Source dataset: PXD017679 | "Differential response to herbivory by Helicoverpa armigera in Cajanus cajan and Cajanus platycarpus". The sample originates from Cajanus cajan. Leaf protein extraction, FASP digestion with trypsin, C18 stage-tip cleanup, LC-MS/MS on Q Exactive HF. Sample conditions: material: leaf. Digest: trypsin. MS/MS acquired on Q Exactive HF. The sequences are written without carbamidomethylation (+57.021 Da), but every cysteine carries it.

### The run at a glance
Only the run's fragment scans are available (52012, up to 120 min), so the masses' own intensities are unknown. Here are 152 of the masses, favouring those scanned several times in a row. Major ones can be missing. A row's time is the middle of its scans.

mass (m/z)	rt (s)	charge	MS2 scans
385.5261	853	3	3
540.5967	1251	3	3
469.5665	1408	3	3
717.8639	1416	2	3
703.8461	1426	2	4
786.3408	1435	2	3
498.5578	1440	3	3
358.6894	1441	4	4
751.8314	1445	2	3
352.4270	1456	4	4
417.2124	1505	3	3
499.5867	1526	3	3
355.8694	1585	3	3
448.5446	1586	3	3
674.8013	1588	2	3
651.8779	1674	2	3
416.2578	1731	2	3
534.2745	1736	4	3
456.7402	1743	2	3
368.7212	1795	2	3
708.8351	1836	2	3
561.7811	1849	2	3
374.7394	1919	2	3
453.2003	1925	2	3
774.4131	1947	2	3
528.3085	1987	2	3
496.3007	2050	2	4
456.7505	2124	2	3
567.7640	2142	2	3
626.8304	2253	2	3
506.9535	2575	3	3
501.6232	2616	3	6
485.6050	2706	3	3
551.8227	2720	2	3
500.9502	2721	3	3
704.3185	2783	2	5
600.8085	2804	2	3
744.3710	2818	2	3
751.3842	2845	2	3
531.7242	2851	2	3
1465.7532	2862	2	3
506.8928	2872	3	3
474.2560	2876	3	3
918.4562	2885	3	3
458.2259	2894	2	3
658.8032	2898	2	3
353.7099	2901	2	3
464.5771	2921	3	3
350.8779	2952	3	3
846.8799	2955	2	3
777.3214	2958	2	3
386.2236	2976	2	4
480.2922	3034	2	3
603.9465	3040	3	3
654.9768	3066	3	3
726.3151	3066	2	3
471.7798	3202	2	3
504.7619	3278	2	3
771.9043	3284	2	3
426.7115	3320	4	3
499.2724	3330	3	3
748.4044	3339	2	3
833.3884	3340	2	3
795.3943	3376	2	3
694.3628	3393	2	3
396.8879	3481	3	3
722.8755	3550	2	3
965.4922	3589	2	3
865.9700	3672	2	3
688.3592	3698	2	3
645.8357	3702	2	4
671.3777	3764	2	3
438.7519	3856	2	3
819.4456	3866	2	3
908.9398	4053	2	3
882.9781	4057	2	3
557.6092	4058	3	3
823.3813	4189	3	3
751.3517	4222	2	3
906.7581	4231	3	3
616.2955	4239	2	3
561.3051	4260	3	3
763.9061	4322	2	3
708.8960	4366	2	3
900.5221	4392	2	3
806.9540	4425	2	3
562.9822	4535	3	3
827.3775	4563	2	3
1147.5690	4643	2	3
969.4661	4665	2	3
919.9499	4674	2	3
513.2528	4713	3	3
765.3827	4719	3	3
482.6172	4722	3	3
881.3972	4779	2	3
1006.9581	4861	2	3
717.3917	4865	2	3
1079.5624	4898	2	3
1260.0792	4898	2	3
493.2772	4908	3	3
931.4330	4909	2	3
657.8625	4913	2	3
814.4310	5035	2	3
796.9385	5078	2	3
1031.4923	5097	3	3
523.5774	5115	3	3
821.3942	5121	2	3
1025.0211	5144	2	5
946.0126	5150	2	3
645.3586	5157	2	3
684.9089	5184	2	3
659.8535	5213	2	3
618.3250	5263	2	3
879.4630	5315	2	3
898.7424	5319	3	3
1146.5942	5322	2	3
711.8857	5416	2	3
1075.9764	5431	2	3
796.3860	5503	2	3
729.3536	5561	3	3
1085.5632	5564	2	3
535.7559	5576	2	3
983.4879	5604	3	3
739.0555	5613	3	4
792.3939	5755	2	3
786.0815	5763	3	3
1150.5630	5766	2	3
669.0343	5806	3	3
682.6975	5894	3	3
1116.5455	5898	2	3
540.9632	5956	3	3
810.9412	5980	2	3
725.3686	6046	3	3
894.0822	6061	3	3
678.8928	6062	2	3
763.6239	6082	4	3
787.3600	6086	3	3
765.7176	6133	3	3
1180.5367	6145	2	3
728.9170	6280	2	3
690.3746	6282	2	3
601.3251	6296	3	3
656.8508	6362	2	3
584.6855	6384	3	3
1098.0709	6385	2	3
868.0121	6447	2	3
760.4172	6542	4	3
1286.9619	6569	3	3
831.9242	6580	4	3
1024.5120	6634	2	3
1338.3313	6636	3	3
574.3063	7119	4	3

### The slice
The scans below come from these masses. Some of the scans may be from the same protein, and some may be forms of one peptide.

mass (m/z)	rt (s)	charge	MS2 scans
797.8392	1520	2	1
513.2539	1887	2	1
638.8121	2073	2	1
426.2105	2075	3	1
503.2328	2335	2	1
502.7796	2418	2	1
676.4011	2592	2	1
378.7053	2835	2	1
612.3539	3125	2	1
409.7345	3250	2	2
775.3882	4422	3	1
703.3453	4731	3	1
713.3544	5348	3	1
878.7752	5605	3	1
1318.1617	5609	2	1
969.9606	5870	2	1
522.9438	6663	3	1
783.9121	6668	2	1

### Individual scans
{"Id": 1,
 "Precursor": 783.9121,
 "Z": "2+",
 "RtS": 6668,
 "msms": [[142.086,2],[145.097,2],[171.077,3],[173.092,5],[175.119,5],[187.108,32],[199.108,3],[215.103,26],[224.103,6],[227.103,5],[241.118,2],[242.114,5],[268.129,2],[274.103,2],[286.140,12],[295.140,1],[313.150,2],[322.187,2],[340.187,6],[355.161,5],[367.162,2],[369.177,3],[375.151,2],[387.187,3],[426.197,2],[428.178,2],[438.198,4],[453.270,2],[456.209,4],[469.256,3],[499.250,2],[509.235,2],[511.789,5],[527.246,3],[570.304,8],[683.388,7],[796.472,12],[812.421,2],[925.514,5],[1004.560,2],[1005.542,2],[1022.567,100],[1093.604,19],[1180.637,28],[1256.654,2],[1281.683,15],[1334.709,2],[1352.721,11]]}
Assigned peaks: 145.097: internal-AT-28, 173.092: internal-AT, 175.119: y1, 187.108: a2, 199.108: internal-PE-28, 215.103: b2, 227.103: internal-PE, 268.129: b3-18, 286.140: b3, 322.187: y2, 340.187: internal-PEL, 369.177: b4-18, 387.187: b4, 453.270: internal-PELL, 456.209: b5-18, 469.256: y3, 511.789: y8^2, 527.246: b6-18, 570.304: y4, 683.388: y5, 796.472: y6, 925.514: y7, 1004.560: y8-18, 1005.542: y8-17, 1022.567: y8, 1093.604: y9, 1180.637: y10, 1281.683: y11, 1334.709: y12-18, 1352.721: y12
Sequence: DVATSAPELLTFFR
Match confidence: very strong, 99%

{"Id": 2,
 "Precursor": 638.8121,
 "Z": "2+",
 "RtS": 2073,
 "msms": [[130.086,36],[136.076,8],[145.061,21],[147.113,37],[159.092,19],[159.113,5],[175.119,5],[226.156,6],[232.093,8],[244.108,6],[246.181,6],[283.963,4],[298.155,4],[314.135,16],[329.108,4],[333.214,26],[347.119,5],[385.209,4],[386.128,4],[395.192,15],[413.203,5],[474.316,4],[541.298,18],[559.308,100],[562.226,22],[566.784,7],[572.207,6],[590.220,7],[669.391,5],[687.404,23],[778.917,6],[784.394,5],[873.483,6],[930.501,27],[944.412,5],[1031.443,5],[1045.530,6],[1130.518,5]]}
Assigned peaks: 130.086: y1-17, 145.061: b2, 147.113: y1, 159.092: W immonium, 226.156: internal-KP, 232.093: b3, 244.108: internal-GW, 246.181: y2, 314.135: internal-PES, 329.108: b4-18, 333.214: y3, 347.119: b4, 386.128: b5-18, 413.203: internal-PESV, 541.298: y5-18, 559.308: y5, 562.226: a6, 566.784: y10^2, 572.207: b6-18, 590.220: b6, 669.391: y6-18, 687.404: y6, 873.483: y7, 930.501: y8, 944.412: b9, 1031.443: b10, 1045.530: y9, 1130.518: b11
Sequence: SGSDGWKPESVK
Match confidence: very strong, 99%

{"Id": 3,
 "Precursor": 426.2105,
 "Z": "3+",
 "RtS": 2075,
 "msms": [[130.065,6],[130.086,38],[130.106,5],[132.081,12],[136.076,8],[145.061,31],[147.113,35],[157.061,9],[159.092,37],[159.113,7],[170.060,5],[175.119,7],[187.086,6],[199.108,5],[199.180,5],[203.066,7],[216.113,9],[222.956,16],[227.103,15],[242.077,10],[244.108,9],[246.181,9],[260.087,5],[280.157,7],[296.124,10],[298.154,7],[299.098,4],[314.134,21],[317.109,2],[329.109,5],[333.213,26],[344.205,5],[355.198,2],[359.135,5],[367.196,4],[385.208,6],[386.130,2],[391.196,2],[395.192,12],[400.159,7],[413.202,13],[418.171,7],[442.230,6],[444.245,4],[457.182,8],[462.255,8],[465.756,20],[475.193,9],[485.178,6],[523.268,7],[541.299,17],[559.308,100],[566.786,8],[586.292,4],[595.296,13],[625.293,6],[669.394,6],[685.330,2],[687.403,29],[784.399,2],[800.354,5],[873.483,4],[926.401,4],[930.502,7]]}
The same neutral mass as scan 2, in a different charge state and at about the same time. Shared peaks include scan 2's y1, y2, y3, y5, y6, y7, y8 and y10^2.
Assigned peaks: 130.086: y1-17, 145.061: b2, 147.113: y1, 159.092: W immonium, 199.108: internal-PE-28, 203.066: internal-SD, 216.113: internal-GW-28, 227.103: internal-PE, 242.077: internal-GSD-18, 244.108: internal-GW, 246.181: y2, 260.087: internal-GSD, 280.157: y5^2, 296.124: internal-PES-18, 314.134: internal-PES, 317.109: internal-GSDG, 329.109: b4-18, 333.213: y3, 344.205: y6^2, 355.198: internal-KPE, 359.135: internal-DGW, 386.130: b5-18, 413.202: internal-PESV, 442.230: internal-KPES, 444.245: y4-18, 462.255: y4, 465.756: y8^2, 523.268: y9^2, 541.299: y5-18, 559.308: y5, 566.786: y10^2, 586.292: y11-18^2, 595.296: y11^2, 669.394: y6-18, 687.403: y6, 873.483: y7, 926.401: b9-18, 930.502: y8
Sequence: SGSDGWKPESVK
Match confidence: very strong, 99%

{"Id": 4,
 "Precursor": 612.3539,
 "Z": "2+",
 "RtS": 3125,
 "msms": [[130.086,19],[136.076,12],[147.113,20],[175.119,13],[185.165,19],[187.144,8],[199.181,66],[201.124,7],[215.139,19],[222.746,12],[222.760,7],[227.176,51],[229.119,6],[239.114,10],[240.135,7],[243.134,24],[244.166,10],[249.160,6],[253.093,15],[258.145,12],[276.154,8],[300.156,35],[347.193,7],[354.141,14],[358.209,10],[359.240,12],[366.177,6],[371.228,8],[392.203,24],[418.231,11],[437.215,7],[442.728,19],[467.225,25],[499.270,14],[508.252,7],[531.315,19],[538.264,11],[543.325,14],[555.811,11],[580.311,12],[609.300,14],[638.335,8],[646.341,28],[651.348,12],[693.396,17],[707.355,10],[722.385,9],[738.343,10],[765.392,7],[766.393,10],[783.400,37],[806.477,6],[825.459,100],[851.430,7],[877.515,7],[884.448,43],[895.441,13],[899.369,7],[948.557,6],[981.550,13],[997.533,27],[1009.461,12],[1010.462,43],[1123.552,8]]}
Assigned peaks: 130.086: y1-17, 147.113: y1, 187.144: internal-LT-28, 199.181: a2, 201.124: internal-DI-28, 215.139: internal-LT, 227.176: b2, 229.119: internal-DI, 239.114: internal-TH, 253.093: internal-HD, 258.145: y2-18, 276.154: y2, 347.193: y3, 354.141: internal-THD, 366.177: internal-HDI, 392.203: y7^2, 418.231: y4, 437.215: internal-HDIA, 442.728: y8^2, 467.225: internal-LTHD, 499.270: y9^2, 531.315: y5, 555.811: y10^2, 646.341: y6, 693.396: b6, 765.392: y7-18, 783.400: y7, 806.477: b7, 877.515: b8, 884.448: y8, 948.557: b9, 997.533: y9
Sequence: LLLTHDIAAEK
Match confidence: very strong, 99%
Probably mixed in: LEGVPGQPGLTR [z=2] - 175.119: y1, 243.134: b2, 300.156: b3, 543.325: y5, 825.459: y8, 981.550: y10

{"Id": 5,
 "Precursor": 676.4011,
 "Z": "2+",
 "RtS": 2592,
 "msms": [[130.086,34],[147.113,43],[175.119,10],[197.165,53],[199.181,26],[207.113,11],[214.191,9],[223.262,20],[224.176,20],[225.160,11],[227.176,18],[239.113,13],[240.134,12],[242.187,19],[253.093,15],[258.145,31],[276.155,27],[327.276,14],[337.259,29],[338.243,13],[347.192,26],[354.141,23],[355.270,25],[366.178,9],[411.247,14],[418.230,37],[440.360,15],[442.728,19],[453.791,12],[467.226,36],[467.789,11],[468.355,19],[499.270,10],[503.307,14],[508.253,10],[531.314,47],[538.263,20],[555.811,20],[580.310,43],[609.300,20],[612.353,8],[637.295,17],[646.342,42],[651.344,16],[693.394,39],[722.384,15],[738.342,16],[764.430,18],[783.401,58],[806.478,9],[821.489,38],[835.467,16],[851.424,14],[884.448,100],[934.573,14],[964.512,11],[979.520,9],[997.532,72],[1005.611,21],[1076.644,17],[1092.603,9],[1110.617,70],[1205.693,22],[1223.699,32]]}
Against scan 4, the neutral mass is about 128.09 Da heavier. The peaks in common include that scan's y5, y6, y7, y8, y8^2, y9, y9^2 and y10^2. Shifted by that mass: scan 4's b2 to 355.270 (b3 here), b6 to 821.489 (b7 here), b7 to 934.573 (b8 here), b8 to 1005.611 (b9 here), b9 to 1076.644 (b10 here).
Assigned peaks: 130.086: y1-17, 147.113: y1, 199.181: internal-LL-28, 214.191: a2, 224.176: b2-18, 225.160: b2-17, 227.176: internal-LL, 239.113: internal-TH, 242.187: b2, 253.093: internal-HD, 258.145: y2-18, 276.155: y2, 327.276: a3, 337.259: b3-18, 338.243: b3-17, 347.192: y3, 354.141: internal-THD, 355.270: b3, 366.178: internal-HDI, 411.247: b7^2, 418.230: y4, 440.360: a4, 442.728: y8^2, 467.226: internal-LTHD, 467.789: b8^2, 468.355: b4, 499.270: y9^2, 503.307: b9^2, 531.314: y5, 555.811: y10^2, 612.353: y11^2, 646.342: y6, 783.401: y7, 821.489: b7, 884.448: y8, 934.573: b8, 979.520: y9-18, 997.532: y9, 1005.611: b9, 1076.644: b10, 1092.603: y10-18, 1110.617: y10, 1205.693: b11, 1223.699: y11
Sequence: KLLLTHDIAAEK
Match confidence: very strong, 99%

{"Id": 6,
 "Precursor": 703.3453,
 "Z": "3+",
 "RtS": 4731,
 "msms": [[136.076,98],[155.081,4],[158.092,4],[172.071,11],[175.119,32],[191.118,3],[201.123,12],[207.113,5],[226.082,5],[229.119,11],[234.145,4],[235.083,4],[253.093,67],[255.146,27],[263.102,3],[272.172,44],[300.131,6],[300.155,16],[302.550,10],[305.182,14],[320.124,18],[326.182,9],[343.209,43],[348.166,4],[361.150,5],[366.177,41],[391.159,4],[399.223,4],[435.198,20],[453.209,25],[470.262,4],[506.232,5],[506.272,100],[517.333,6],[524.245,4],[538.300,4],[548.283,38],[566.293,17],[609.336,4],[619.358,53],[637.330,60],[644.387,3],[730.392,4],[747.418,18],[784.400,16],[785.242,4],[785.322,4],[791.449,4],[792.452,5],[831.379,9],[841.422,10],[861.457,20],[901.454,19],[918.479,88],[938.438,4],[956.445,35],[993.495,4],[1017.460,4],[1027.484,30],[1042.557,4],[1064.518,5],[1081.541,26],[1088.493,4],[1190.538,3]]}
Assigned peaks: none
Sequence: no peptide assigned

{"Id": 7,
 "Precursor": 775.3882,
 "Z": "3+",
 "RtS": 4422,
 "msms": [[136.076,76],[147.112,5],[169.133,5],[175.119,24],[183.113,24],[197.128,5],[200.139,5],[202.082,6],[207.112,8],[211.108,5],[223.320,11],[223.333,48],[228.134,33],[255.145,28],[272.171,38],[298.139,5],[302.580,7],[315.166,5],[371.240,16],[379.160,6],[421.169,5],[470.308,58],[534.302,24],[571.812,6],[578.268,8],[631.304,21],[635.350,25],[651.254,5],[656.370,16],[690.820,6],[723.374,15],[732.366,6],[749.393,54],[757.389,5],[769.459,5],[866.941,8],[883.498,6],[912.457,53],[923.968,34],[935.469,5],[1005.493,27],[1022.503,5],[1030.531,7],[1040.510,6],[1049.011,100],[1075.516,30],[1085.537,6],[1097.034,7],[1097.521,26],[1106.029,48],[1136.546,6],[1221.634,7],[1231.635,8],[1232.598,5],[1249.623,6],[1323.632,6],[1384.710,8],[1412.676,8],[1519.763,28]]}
Assigned peaks: 136.076: Y immonium, 169.133: internal-PV-28, 175.119: y1, 197.128: internal-PV, 200.139: a2, 202.082: internal-NS, 211.108: b2-17, 228.134: b2, 255.145: y2-17, 272.171: y2, 298.139: b3-17, 315.166: b3, 371.240: y3, 379.160: internal-YNT, 534.302: y4, 635.350: y5, 732.366: y6-17, 749.393: y6, 866.941: y14^2, 912.457: y7, 923.968: y15^2, 1005.493: y16^2, 1049.011: y17^2, 1075.516: y8, 1085.537: b10-17, 1097.034: y18-18^2, 1097.521: y18-17^2, 1106.029: y18^2, 1221.634: a11, 1232.598: b11-17, 1249.623: b11, 1323.632: y10, 1519.763: y12
Sequence: INSYNGRPVTFYYNTYVPR
Match confidence: very strong, 99%

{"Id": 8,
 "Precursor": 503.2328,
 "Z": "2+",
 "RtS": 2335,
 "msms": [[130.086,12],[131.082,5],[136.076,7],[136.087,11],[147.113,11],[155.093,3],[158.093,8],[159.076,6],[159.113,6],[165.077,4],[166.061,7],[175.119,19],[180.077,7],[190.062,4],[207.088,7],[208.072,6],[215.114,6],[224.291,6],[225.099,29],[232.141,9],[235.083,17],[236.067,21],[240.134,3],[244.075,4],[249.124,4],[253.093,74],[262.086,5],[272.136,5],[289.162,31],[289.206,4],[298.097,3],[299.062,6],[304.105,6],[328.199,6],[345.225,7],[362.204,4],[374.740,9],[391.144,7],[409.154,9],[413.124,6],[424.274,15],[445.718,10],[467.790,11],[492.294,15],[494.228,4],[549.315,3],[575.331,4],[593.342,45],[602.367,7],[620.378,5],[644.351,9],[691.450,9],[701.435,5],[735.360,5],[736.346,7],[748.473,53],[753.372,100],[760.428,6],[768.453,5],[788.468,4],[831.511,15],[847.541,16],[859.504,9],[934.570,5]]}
Assigned peaks: 158.093: y1-17, 175.119: y1, 215.114: y2-17, 225.099: a2, 232.141: y2, 235.083: b2-18, 244.075: internal-CT-18, 249.124: internal-TF, 253.093: b2, 262.086: internal-CT, 298.097: internal-HC, 328.199: y3-17, 345.225: y3, 391.144: internal-CTF-18, 409.154: internal-CTF, 413.124: b3, 445.718: y7^2, 492.294: y4, 494.228: precursor-18^2, 575.331: y5-18, 593.342: y5, 735.360: y6-18, 736.346: y6-17, 753.372: y6
Sequence: DHCTFLGR
Match confidence: very strong, 99%

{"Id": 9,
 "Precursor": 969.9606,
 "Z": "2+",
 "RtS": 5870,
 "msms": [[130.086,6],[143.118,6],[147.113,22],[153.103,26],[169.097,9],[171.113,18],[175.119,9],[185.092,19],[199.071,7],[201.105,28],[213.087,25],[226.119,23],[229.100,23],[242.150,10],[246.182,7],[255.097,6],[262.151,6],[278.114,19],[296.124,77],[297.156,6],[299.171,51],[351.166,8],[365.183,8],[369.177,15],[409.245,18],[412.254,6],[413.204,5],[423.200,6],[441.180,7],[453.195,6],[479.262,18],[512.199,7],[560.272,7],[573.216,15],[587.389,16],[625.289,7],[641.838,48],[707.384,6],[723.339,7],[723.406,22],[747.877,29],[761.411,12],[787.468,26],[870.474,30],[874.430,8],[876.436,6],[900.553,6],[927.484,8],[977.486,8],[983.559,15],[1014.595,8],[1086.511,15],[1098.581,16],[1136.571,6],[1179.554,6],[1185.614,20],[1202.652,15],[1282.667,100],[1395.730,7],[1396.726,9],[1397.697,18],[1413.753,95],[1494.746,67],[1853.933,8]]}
Assigned peaks: 130.086: y1-17, 147.113: y1, 185.092: internal-SP, 199.071: b2-18, 201.105: internal-PM-28, 213.087: internal-PD, 229.100: internal-PM, 246.182: y2, 296.124: b3-18, 409.245: y3, 413.204: internal-PSDL, 441.180: internal-PMPD, 512.199: internal-PDPSD, 560.272: internal-PSDLF, 641.838: y11^2, 723.406: y6, 747.877: y13^2, 870.474: y7, 983.559: y8, 1098.581: y9, 1185.614: y10, 1282.667: y11, 1397.697: y12, 1494.746: y13
Sequence: ESPMPDPSDLFTNVYVK
Match confidence: very strong, 99%

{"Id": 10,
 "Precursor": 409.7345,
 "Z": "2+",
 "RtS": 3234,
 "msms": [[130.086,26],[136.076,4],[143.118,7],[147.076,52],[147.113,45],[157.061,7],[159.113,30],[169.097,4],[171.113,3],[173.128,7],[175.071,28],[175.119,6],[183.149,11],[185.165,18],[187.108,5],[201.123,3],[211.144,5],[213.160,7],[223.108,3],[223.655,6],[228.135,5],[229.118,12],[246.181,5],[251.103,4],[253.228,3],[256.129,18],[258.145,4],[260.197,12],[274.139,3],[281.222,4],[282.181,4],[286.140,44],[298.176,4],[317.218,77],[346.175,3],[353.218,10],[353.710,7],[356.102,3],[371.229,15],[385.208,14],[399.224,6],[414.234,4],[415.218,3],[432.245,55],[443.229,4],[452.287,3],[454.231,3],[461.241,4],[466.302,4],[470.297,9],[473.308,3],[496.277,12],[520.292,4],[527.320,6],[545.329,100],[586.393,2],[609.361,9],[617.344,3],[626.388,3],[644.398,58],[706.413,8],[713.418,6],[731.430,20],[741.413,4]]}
Assigned peaks: 130.086: y1-17, 143.118: internal-VA-28, 147.076: a2, 147.113: y1, 157.061: b2-18, 159.113: internal-SV-28, 169.097: internal-SV-18, 171.113: internal-VA, 175.071: b2, 187.108: internal-SV, 201.123: internal-DL-28, 229.118: internal-DL, 256.129: b3-18, 258.145: internal-SVA, 260.197: y2, 274.139: b3, 286.140: internal-AVD, 385.208: internal-VAVD, 399.224: internal-AVDL, 527.320: y5-18, 545.329: y5, 626.388: y6-18, 644.398: y6, 713.418: y7-18, 731.430: y7
Sequence: SSVAVDLK
Match confidence: very strong, 98%

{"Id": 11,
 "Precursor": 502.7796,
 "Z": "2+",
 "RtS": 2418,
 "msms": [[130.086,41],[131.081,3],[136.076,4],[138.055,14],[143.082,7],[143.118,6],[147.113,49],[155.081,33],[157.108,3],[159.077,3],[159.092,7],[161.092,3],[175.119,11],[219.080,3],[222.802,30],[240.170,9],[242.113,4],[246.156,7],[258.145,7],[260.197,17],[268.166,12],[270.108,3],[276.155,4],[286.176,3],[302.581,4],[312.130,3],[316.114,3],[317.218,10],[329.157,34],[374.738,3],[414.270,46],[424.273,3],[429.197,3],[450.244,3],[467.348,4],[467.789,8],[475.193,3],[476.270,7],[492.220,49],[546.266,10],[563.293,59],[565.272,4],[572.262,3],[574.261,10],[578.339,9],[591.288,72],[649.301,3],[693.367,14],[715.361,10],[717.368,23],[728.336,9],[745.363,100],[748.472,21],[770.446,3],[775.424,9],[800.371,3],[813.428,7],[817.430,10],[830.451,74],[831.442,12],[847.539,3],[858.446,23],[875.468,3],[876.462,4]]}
Assigned peaks: 130.086: y1-17, 136.076: Y immonium, 147.113: y1, 155.081: internal-PG, 260.197: y2, 268.166: internal-PGL, 312.130: b3-17, 317.218: y3, 329.157: b3, 414.270: y4, 475.193: b4-17, 492.220: b4, 563.293: a5, 574.261: b5-17, 591.288: b5, 717.368: a7, 728.336: b7-17, 745.363: b7, 830.451: a8, 858.446: b8
Sequence: RGDYVPGLK
Match confidence: very strong, 99%

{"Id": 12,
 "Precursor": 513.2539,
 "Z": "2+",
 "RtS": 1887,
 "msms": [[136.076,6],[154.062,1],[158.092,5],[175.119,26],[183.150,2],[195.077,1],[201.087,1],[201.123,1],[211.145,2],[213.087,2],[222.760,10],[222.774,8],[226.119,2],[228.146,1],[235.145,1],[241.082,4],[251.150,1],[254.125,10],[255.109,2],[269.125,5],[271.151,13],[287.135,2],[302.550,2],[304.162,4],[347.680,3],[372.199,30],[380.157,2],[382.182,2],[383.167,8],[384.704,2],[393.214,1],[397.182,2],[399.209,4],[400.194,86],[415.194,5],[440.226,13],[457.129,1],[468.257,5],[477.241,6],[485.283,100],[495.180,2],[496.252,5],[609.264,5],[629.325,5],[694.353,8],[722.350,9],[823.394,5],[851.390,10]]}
Assigned peaks: 158.092: y1-17, 175.119: y1, 213.087: a2, 241.082: b2, 287.135: y2-17, 304.162: y2, 380.157: b3-17, 384.704: y6-17^2, 393.214: y6^2, 397.182: b3, 495.180: b4-17, 609.264: b5, 629.325: y5, 694.353: a6, 722.350: b6, 823.394: a7, 851.390: b7
Sequence: [Gln->pyro-Glu]-QERDPIER
Match confidence: very strong, 99%

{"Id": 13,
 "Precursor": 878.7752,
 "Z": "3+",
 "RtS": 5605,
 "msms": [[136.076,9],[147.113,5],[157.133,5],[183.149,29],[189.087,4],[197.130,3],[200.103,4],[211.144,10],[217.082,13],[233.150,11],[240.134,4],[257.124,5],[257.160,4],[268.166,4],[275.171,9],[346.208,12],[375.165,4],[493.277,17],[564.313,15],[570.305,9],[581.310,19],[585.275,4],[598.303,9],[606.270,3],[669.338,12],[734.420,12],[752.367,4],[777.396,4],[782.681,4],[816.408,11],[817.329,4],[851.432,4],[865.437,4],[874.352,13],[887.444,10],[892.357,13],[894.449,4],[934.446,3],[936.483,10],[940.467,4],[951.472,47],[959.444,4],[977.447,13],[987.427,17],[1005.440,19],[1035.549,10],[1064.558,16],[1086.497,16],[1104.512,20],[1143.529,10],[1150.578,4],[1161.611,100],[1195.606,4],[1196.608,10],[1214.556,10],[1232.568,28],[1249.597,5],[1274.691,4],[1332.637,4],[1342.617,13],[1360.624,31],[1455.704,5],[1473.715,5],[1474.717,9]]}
Assigned peaks: 136.076: Y immonium, 147.113: y1, 183.149: internal-IP-28, 189.087: a2, 200.103: internal-AQ, 211.144: internal-IP, 217.082: b2, 257.124: internal-GAQ, 257.160: y2-18, 268.166: internal-PLG, 275.171: y2, 346.208: y3, 493.277: y4, 564.313: y5, 581.310: y11^2, 598.303: internal-PLGCGL, 734.420: y7, 817.329: b8-18, 874.352: b9-18, 892.357: b9, 894.449: y8, 934.446: y9-17, 951.472: y9, 977.447: a10, 987.427: b10-18, 1005.440: b10, 1064.558: y10, 1086.497: b11-18, 1104.512: b11, 1143.529: b12-18, 1161.611: y11, 1214.556: b13-18, 1232.568: b13, 1274.691: y12, 1332.637: a14, 1342.617: b14-18, 1360.624: b14, 1455.704: b15-18, 1473.715: b15
Sequence: ESGFYGGHGIVGAQIPLGCGLAFAQK
Match confidence: very strong, 99%

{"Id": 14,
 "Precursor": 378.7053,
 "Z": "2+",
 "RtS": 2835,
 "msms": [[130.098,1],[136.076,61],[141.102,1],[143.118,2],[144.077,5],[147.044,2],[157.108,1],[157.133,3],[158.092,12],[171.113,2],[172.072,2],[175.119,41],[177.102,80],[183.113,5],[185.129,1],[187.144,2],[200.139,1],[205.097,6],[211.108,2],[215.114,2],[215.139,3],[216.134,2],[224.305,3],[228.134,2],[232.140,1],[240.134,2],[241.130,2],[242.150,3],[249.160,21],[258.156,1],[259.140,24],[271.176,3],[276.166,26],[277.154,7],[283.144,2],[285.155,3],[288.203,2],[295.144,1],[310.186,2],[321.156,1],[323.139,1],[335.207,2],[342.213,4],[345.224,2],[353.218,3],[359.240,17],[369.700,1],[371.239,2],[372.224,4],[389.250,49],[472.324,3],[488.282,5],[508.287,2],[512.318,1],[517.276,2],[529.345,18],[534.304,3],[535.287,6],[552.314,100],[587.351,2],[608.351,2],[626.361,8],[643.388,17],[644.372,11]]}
Assigned peaks: none
Sequence: none found
Several fragments fit a peptide of similar m/z: LNGIALR [z=2] - 175.119: y1, 228.134: b2, 285.155: b3, 288.203: y2, 359.240: y3, 472.324: y4, 529.345: y5, 643.388: y6

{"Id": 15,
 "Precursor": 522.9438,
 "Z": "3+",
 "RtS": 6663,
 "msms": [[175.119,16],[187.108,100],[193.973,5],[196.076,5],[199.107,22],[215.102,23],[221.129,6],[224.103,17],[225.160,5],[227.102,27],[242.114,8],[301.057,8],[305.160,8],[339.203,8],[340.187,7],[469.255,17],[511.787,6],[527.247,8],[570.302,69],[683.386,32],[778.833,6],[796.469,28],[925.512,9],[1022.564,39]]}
The same neutral mass as scan 1, in a different charge state and at about the same time. Shared peaks include scan 1's y1, y3, y4, y5, y6, y7, y8 and y8^2.
Assigned peaks: 175.119: y1, 187.108: a2, 199.107: internal-PE-28, 215.102: b2, 227.102: internal-PE, 305.160: y2-17, 340.187: internal-PEL, 469.255: y3, 511.787: y8^2, 527.247: b6-18, 570.302: y4, 683.386: y5, 796.469: y6, 925.512: y7, 1022.564: y8
Sequence: DVATSAPELLTFFR
Match confidence: very strong, 99%

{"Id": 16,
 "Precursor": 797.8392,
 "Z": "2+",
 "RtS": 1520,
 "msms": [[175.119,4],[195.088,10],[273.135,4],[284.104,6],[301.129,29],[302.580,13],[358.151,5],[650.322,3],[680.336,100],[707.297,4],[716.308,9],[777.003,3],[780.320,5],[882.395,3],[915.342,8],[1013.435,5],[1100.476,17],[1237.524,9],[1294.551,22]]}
Assigned peaks: 175.119: y1, 195.088: internal-HG, 273.135: a2, 301.129: b2, 358.151: b3, 680.336: y6, 707.297: y13-18^2, 716.308: y13^2, 882.395: y8, 915.342: b8, 1013.435: y9, 1100.476: y10, 1237.524: y11, 1294.551: y12
Sequence: YHGHSMSDPGSTYR
Match confidence: very strong, 99%

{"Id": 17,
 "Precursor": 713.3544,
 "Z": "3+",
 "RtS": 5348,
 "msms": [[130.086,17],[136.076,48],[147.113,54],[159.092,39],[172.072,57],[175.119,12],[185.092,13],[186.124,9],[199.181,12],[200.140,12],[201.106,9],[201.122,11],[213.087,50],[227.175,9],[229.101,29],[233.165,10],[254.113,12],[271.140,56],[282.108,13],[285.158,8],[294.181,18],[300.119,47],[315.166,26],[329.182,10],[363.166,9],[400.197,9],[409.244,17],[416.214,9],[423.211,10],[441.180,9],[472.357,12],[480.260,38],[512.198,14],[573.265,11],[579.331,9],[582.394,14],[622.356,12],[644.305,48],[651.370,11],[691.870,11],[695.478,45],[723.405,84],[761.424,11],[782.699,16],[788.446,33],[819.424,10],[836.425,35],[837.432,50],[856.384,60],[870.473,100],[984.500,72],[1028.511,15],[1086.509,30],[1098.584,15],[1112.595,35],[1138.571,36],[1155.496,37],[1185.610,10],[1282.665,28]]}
Compared with scan 9, the neutral mass is about 199.13 Da heavier. The peaks in common include that scan's y1, y3, y6, y7, y9, y10 and y11.
Assigned peaks: 130.086: y1-17, 136.076: Y immonium, 147.113: y1, 200.140: b2, 282.108: internal-DPS-18, 300.119: internal-DPS, 315.166: internal-TNV, 329.182: b3, 363.166: internal-FTN, 409.244: y3, 416.214: b4, 441.180: internal-PMPD, 512.198: internal-PDPSD, 622.356: y5, 644.305: b6, 723.405: y6, 856.384: b8, 870.473: y7, 1098.584: y9, 1155.496: b11, 1185.610: y10, 1282.665: y11
Sequence: AKESPMPDPSDLFTNVYVK
Match confidence: very strong, 99%

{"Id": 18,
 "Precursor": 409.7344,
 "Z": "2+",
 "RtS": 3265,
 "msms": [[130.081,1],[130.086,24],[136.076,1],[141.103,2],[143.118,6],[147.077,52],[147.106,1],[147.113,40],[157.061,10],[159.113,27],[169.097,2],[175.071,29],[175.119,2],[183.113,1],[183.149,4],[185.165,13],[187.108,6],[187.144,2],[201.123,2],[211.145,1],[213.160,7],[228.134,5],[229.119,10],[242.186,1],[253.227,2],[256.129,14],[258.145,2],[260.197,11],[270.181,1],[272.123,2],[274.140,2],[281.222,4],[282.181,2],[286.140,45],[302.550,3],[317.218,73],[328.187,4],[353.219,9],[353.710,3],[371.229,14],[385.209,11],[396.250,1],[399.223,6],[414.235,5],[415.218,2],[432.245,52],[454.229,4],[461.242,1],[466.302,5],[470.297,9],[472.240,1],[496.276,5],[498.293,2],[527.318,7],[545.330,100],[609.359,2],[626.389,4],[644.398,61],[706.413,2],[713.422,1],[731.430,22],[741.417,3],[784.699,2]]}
Same precursor as scan 10. Shared peaks include that scan's b2, b3, y1, y2, y5, y6 and y7.
Assigned peaks: 130.086: y1-17, 147.077: a2, 147.113: y1, 157.061: b2-18, 159.113: internal-SV-28, 169.097: internal-SV-18, 175.071: b2, 187.108: internal-SV, 201.123: internal-DL-28, 229.119: internal-DL, 242.186: y2-18, 256.129: b3-18, 258.145: internal-SVA, 260.197: y2, 270.181: internal-VAV, 274.140: b3, 286.140: internal-AVD, 328.187: internal-VDL, 385.209: internal-VAVD, 399.223: internal-AVDL, 527.318: y5-18, 545.330: y5, 626.389: y6-18, 644.398: y6, 713.422: y7-18, 731.430: y7
Sequence: SSVAVDLK
Match confidence: very strong, 98%

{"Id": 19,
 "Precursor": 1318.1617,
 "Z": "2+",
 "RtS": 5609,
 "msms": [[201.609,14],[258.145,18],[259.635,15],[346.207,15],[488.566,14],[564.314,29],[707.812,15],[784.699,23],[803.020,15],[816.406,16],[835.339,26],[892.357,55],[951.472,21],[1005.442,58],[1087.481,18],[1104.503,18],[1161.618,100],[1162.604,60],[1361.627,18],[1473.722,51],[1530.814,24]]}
Assigned peaks: 258.145: y2-17, 346.207: y3, 564.314: y5, 835.339: b8, 892.357: b9, 951.472: y9, 1005.442: b10, 1104.503: b11, 1161.618: y11, 1473.722: b15, 1530.814: y15
Sequence: ESGFYGGHGIVGAQIPLGCGLAFAQK at M+1
Match confidence: strong, 90%

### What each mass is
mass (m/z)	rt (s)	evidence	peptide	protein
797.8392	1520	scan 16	YHGHSMSDPGSTYR	Pyruvate dehydrogenase E1 component subunit alpha (A0A151TFW1)
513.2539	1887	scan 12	[Gln->pyro-Glu]-QERDPIER	Pyruvate dehydrogenase E1 component subunit alpha (A0A151TFW1)
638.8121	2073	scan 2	SGSDGWKPESVK	Embryo-specific protein ATS3B (A0A151QN85)
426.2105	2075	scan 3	SGSDGWKPESVK	Embryo-specific protein ATS3B (A0A151QN85)
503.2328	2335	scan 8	DHCTFLGR	Pyruvate dehydrogenase E1 component subunit alpha (A0A151TFW1)
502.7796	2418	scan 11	RGDYVPGLK	Pyruvate dehydrogenase E1 component subunit alpha (A0A151TFW1)
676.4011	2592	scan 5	KLLLTHDIAAEK	Pyruvate dehydrogenase E1 component subunit alpha (A0A151TFW1)
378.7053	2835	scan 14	unknown	-
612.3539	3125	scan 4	LLLTHDIAAEK	Pyruvate dehydrogenase E1 component subunit alpha (A0A151TFW1)
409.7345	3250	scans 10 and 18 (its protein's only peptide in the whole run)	SSVAVDLK	F-box protein (A0A151U371) (rests on one peptide)
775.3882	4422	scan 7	INSYNGRPVTFYYNTYVPR	Embryo-specific protein ATS3B (A0A151QN85)
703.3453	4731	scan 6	unknown	-
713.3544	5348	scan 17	AKESPMPDPSDLFTNVYVK	Pyruvate dehydrogenase E1 component subunit alpha (A0A151TFW1)
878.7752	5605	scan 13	ESGFYGGHGIVGAQIPLGCGLAFAQK	Pyruvate dehydrogenase E1 component subunit alpha (A0A151TFW1)
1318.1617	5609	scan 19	ESGFYGGHGIVGAQIPLGCGLAFAQK at M+1	Pyruvate dehydrogenase E1 component subunit alpha (A0A151TFW1)
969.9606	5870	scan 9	ESPMPDPSDLFTNVYVK	Pyruvate dehydrogenase E1 component subunit alpha (A0A151TFW1)
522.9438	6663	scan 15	DVATSAPELLTFFR	Pyruvate dehydrogenase E1 component subunit alpha (A0A151TFW1)
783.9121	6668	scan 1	DVATSAPELLTFFR	Pyruvate dehydrogenase E1 component subunit alpha (A0A151TFW1)

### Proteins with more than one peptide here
- Scans 1, 4, 5, 8, 9, 11, 12, 13, 15, 16, 17 and 19: 10 peptides of Pyruvate dehydrogenase E1 component subunit alpha (KK1_012208, A0A151TFW1). These scans cover residues 49-62, 116-123, 155-180, 243-251, 286-299, 309-316, 319-330 and 350-368 of its 393 residues.
- Scans 2, 3 and 7: 2 peptides of Embryo-specific protein ATS3B (KK1_047784, A0A151QN85). These scans cover residues 120-150 of its 188 residues.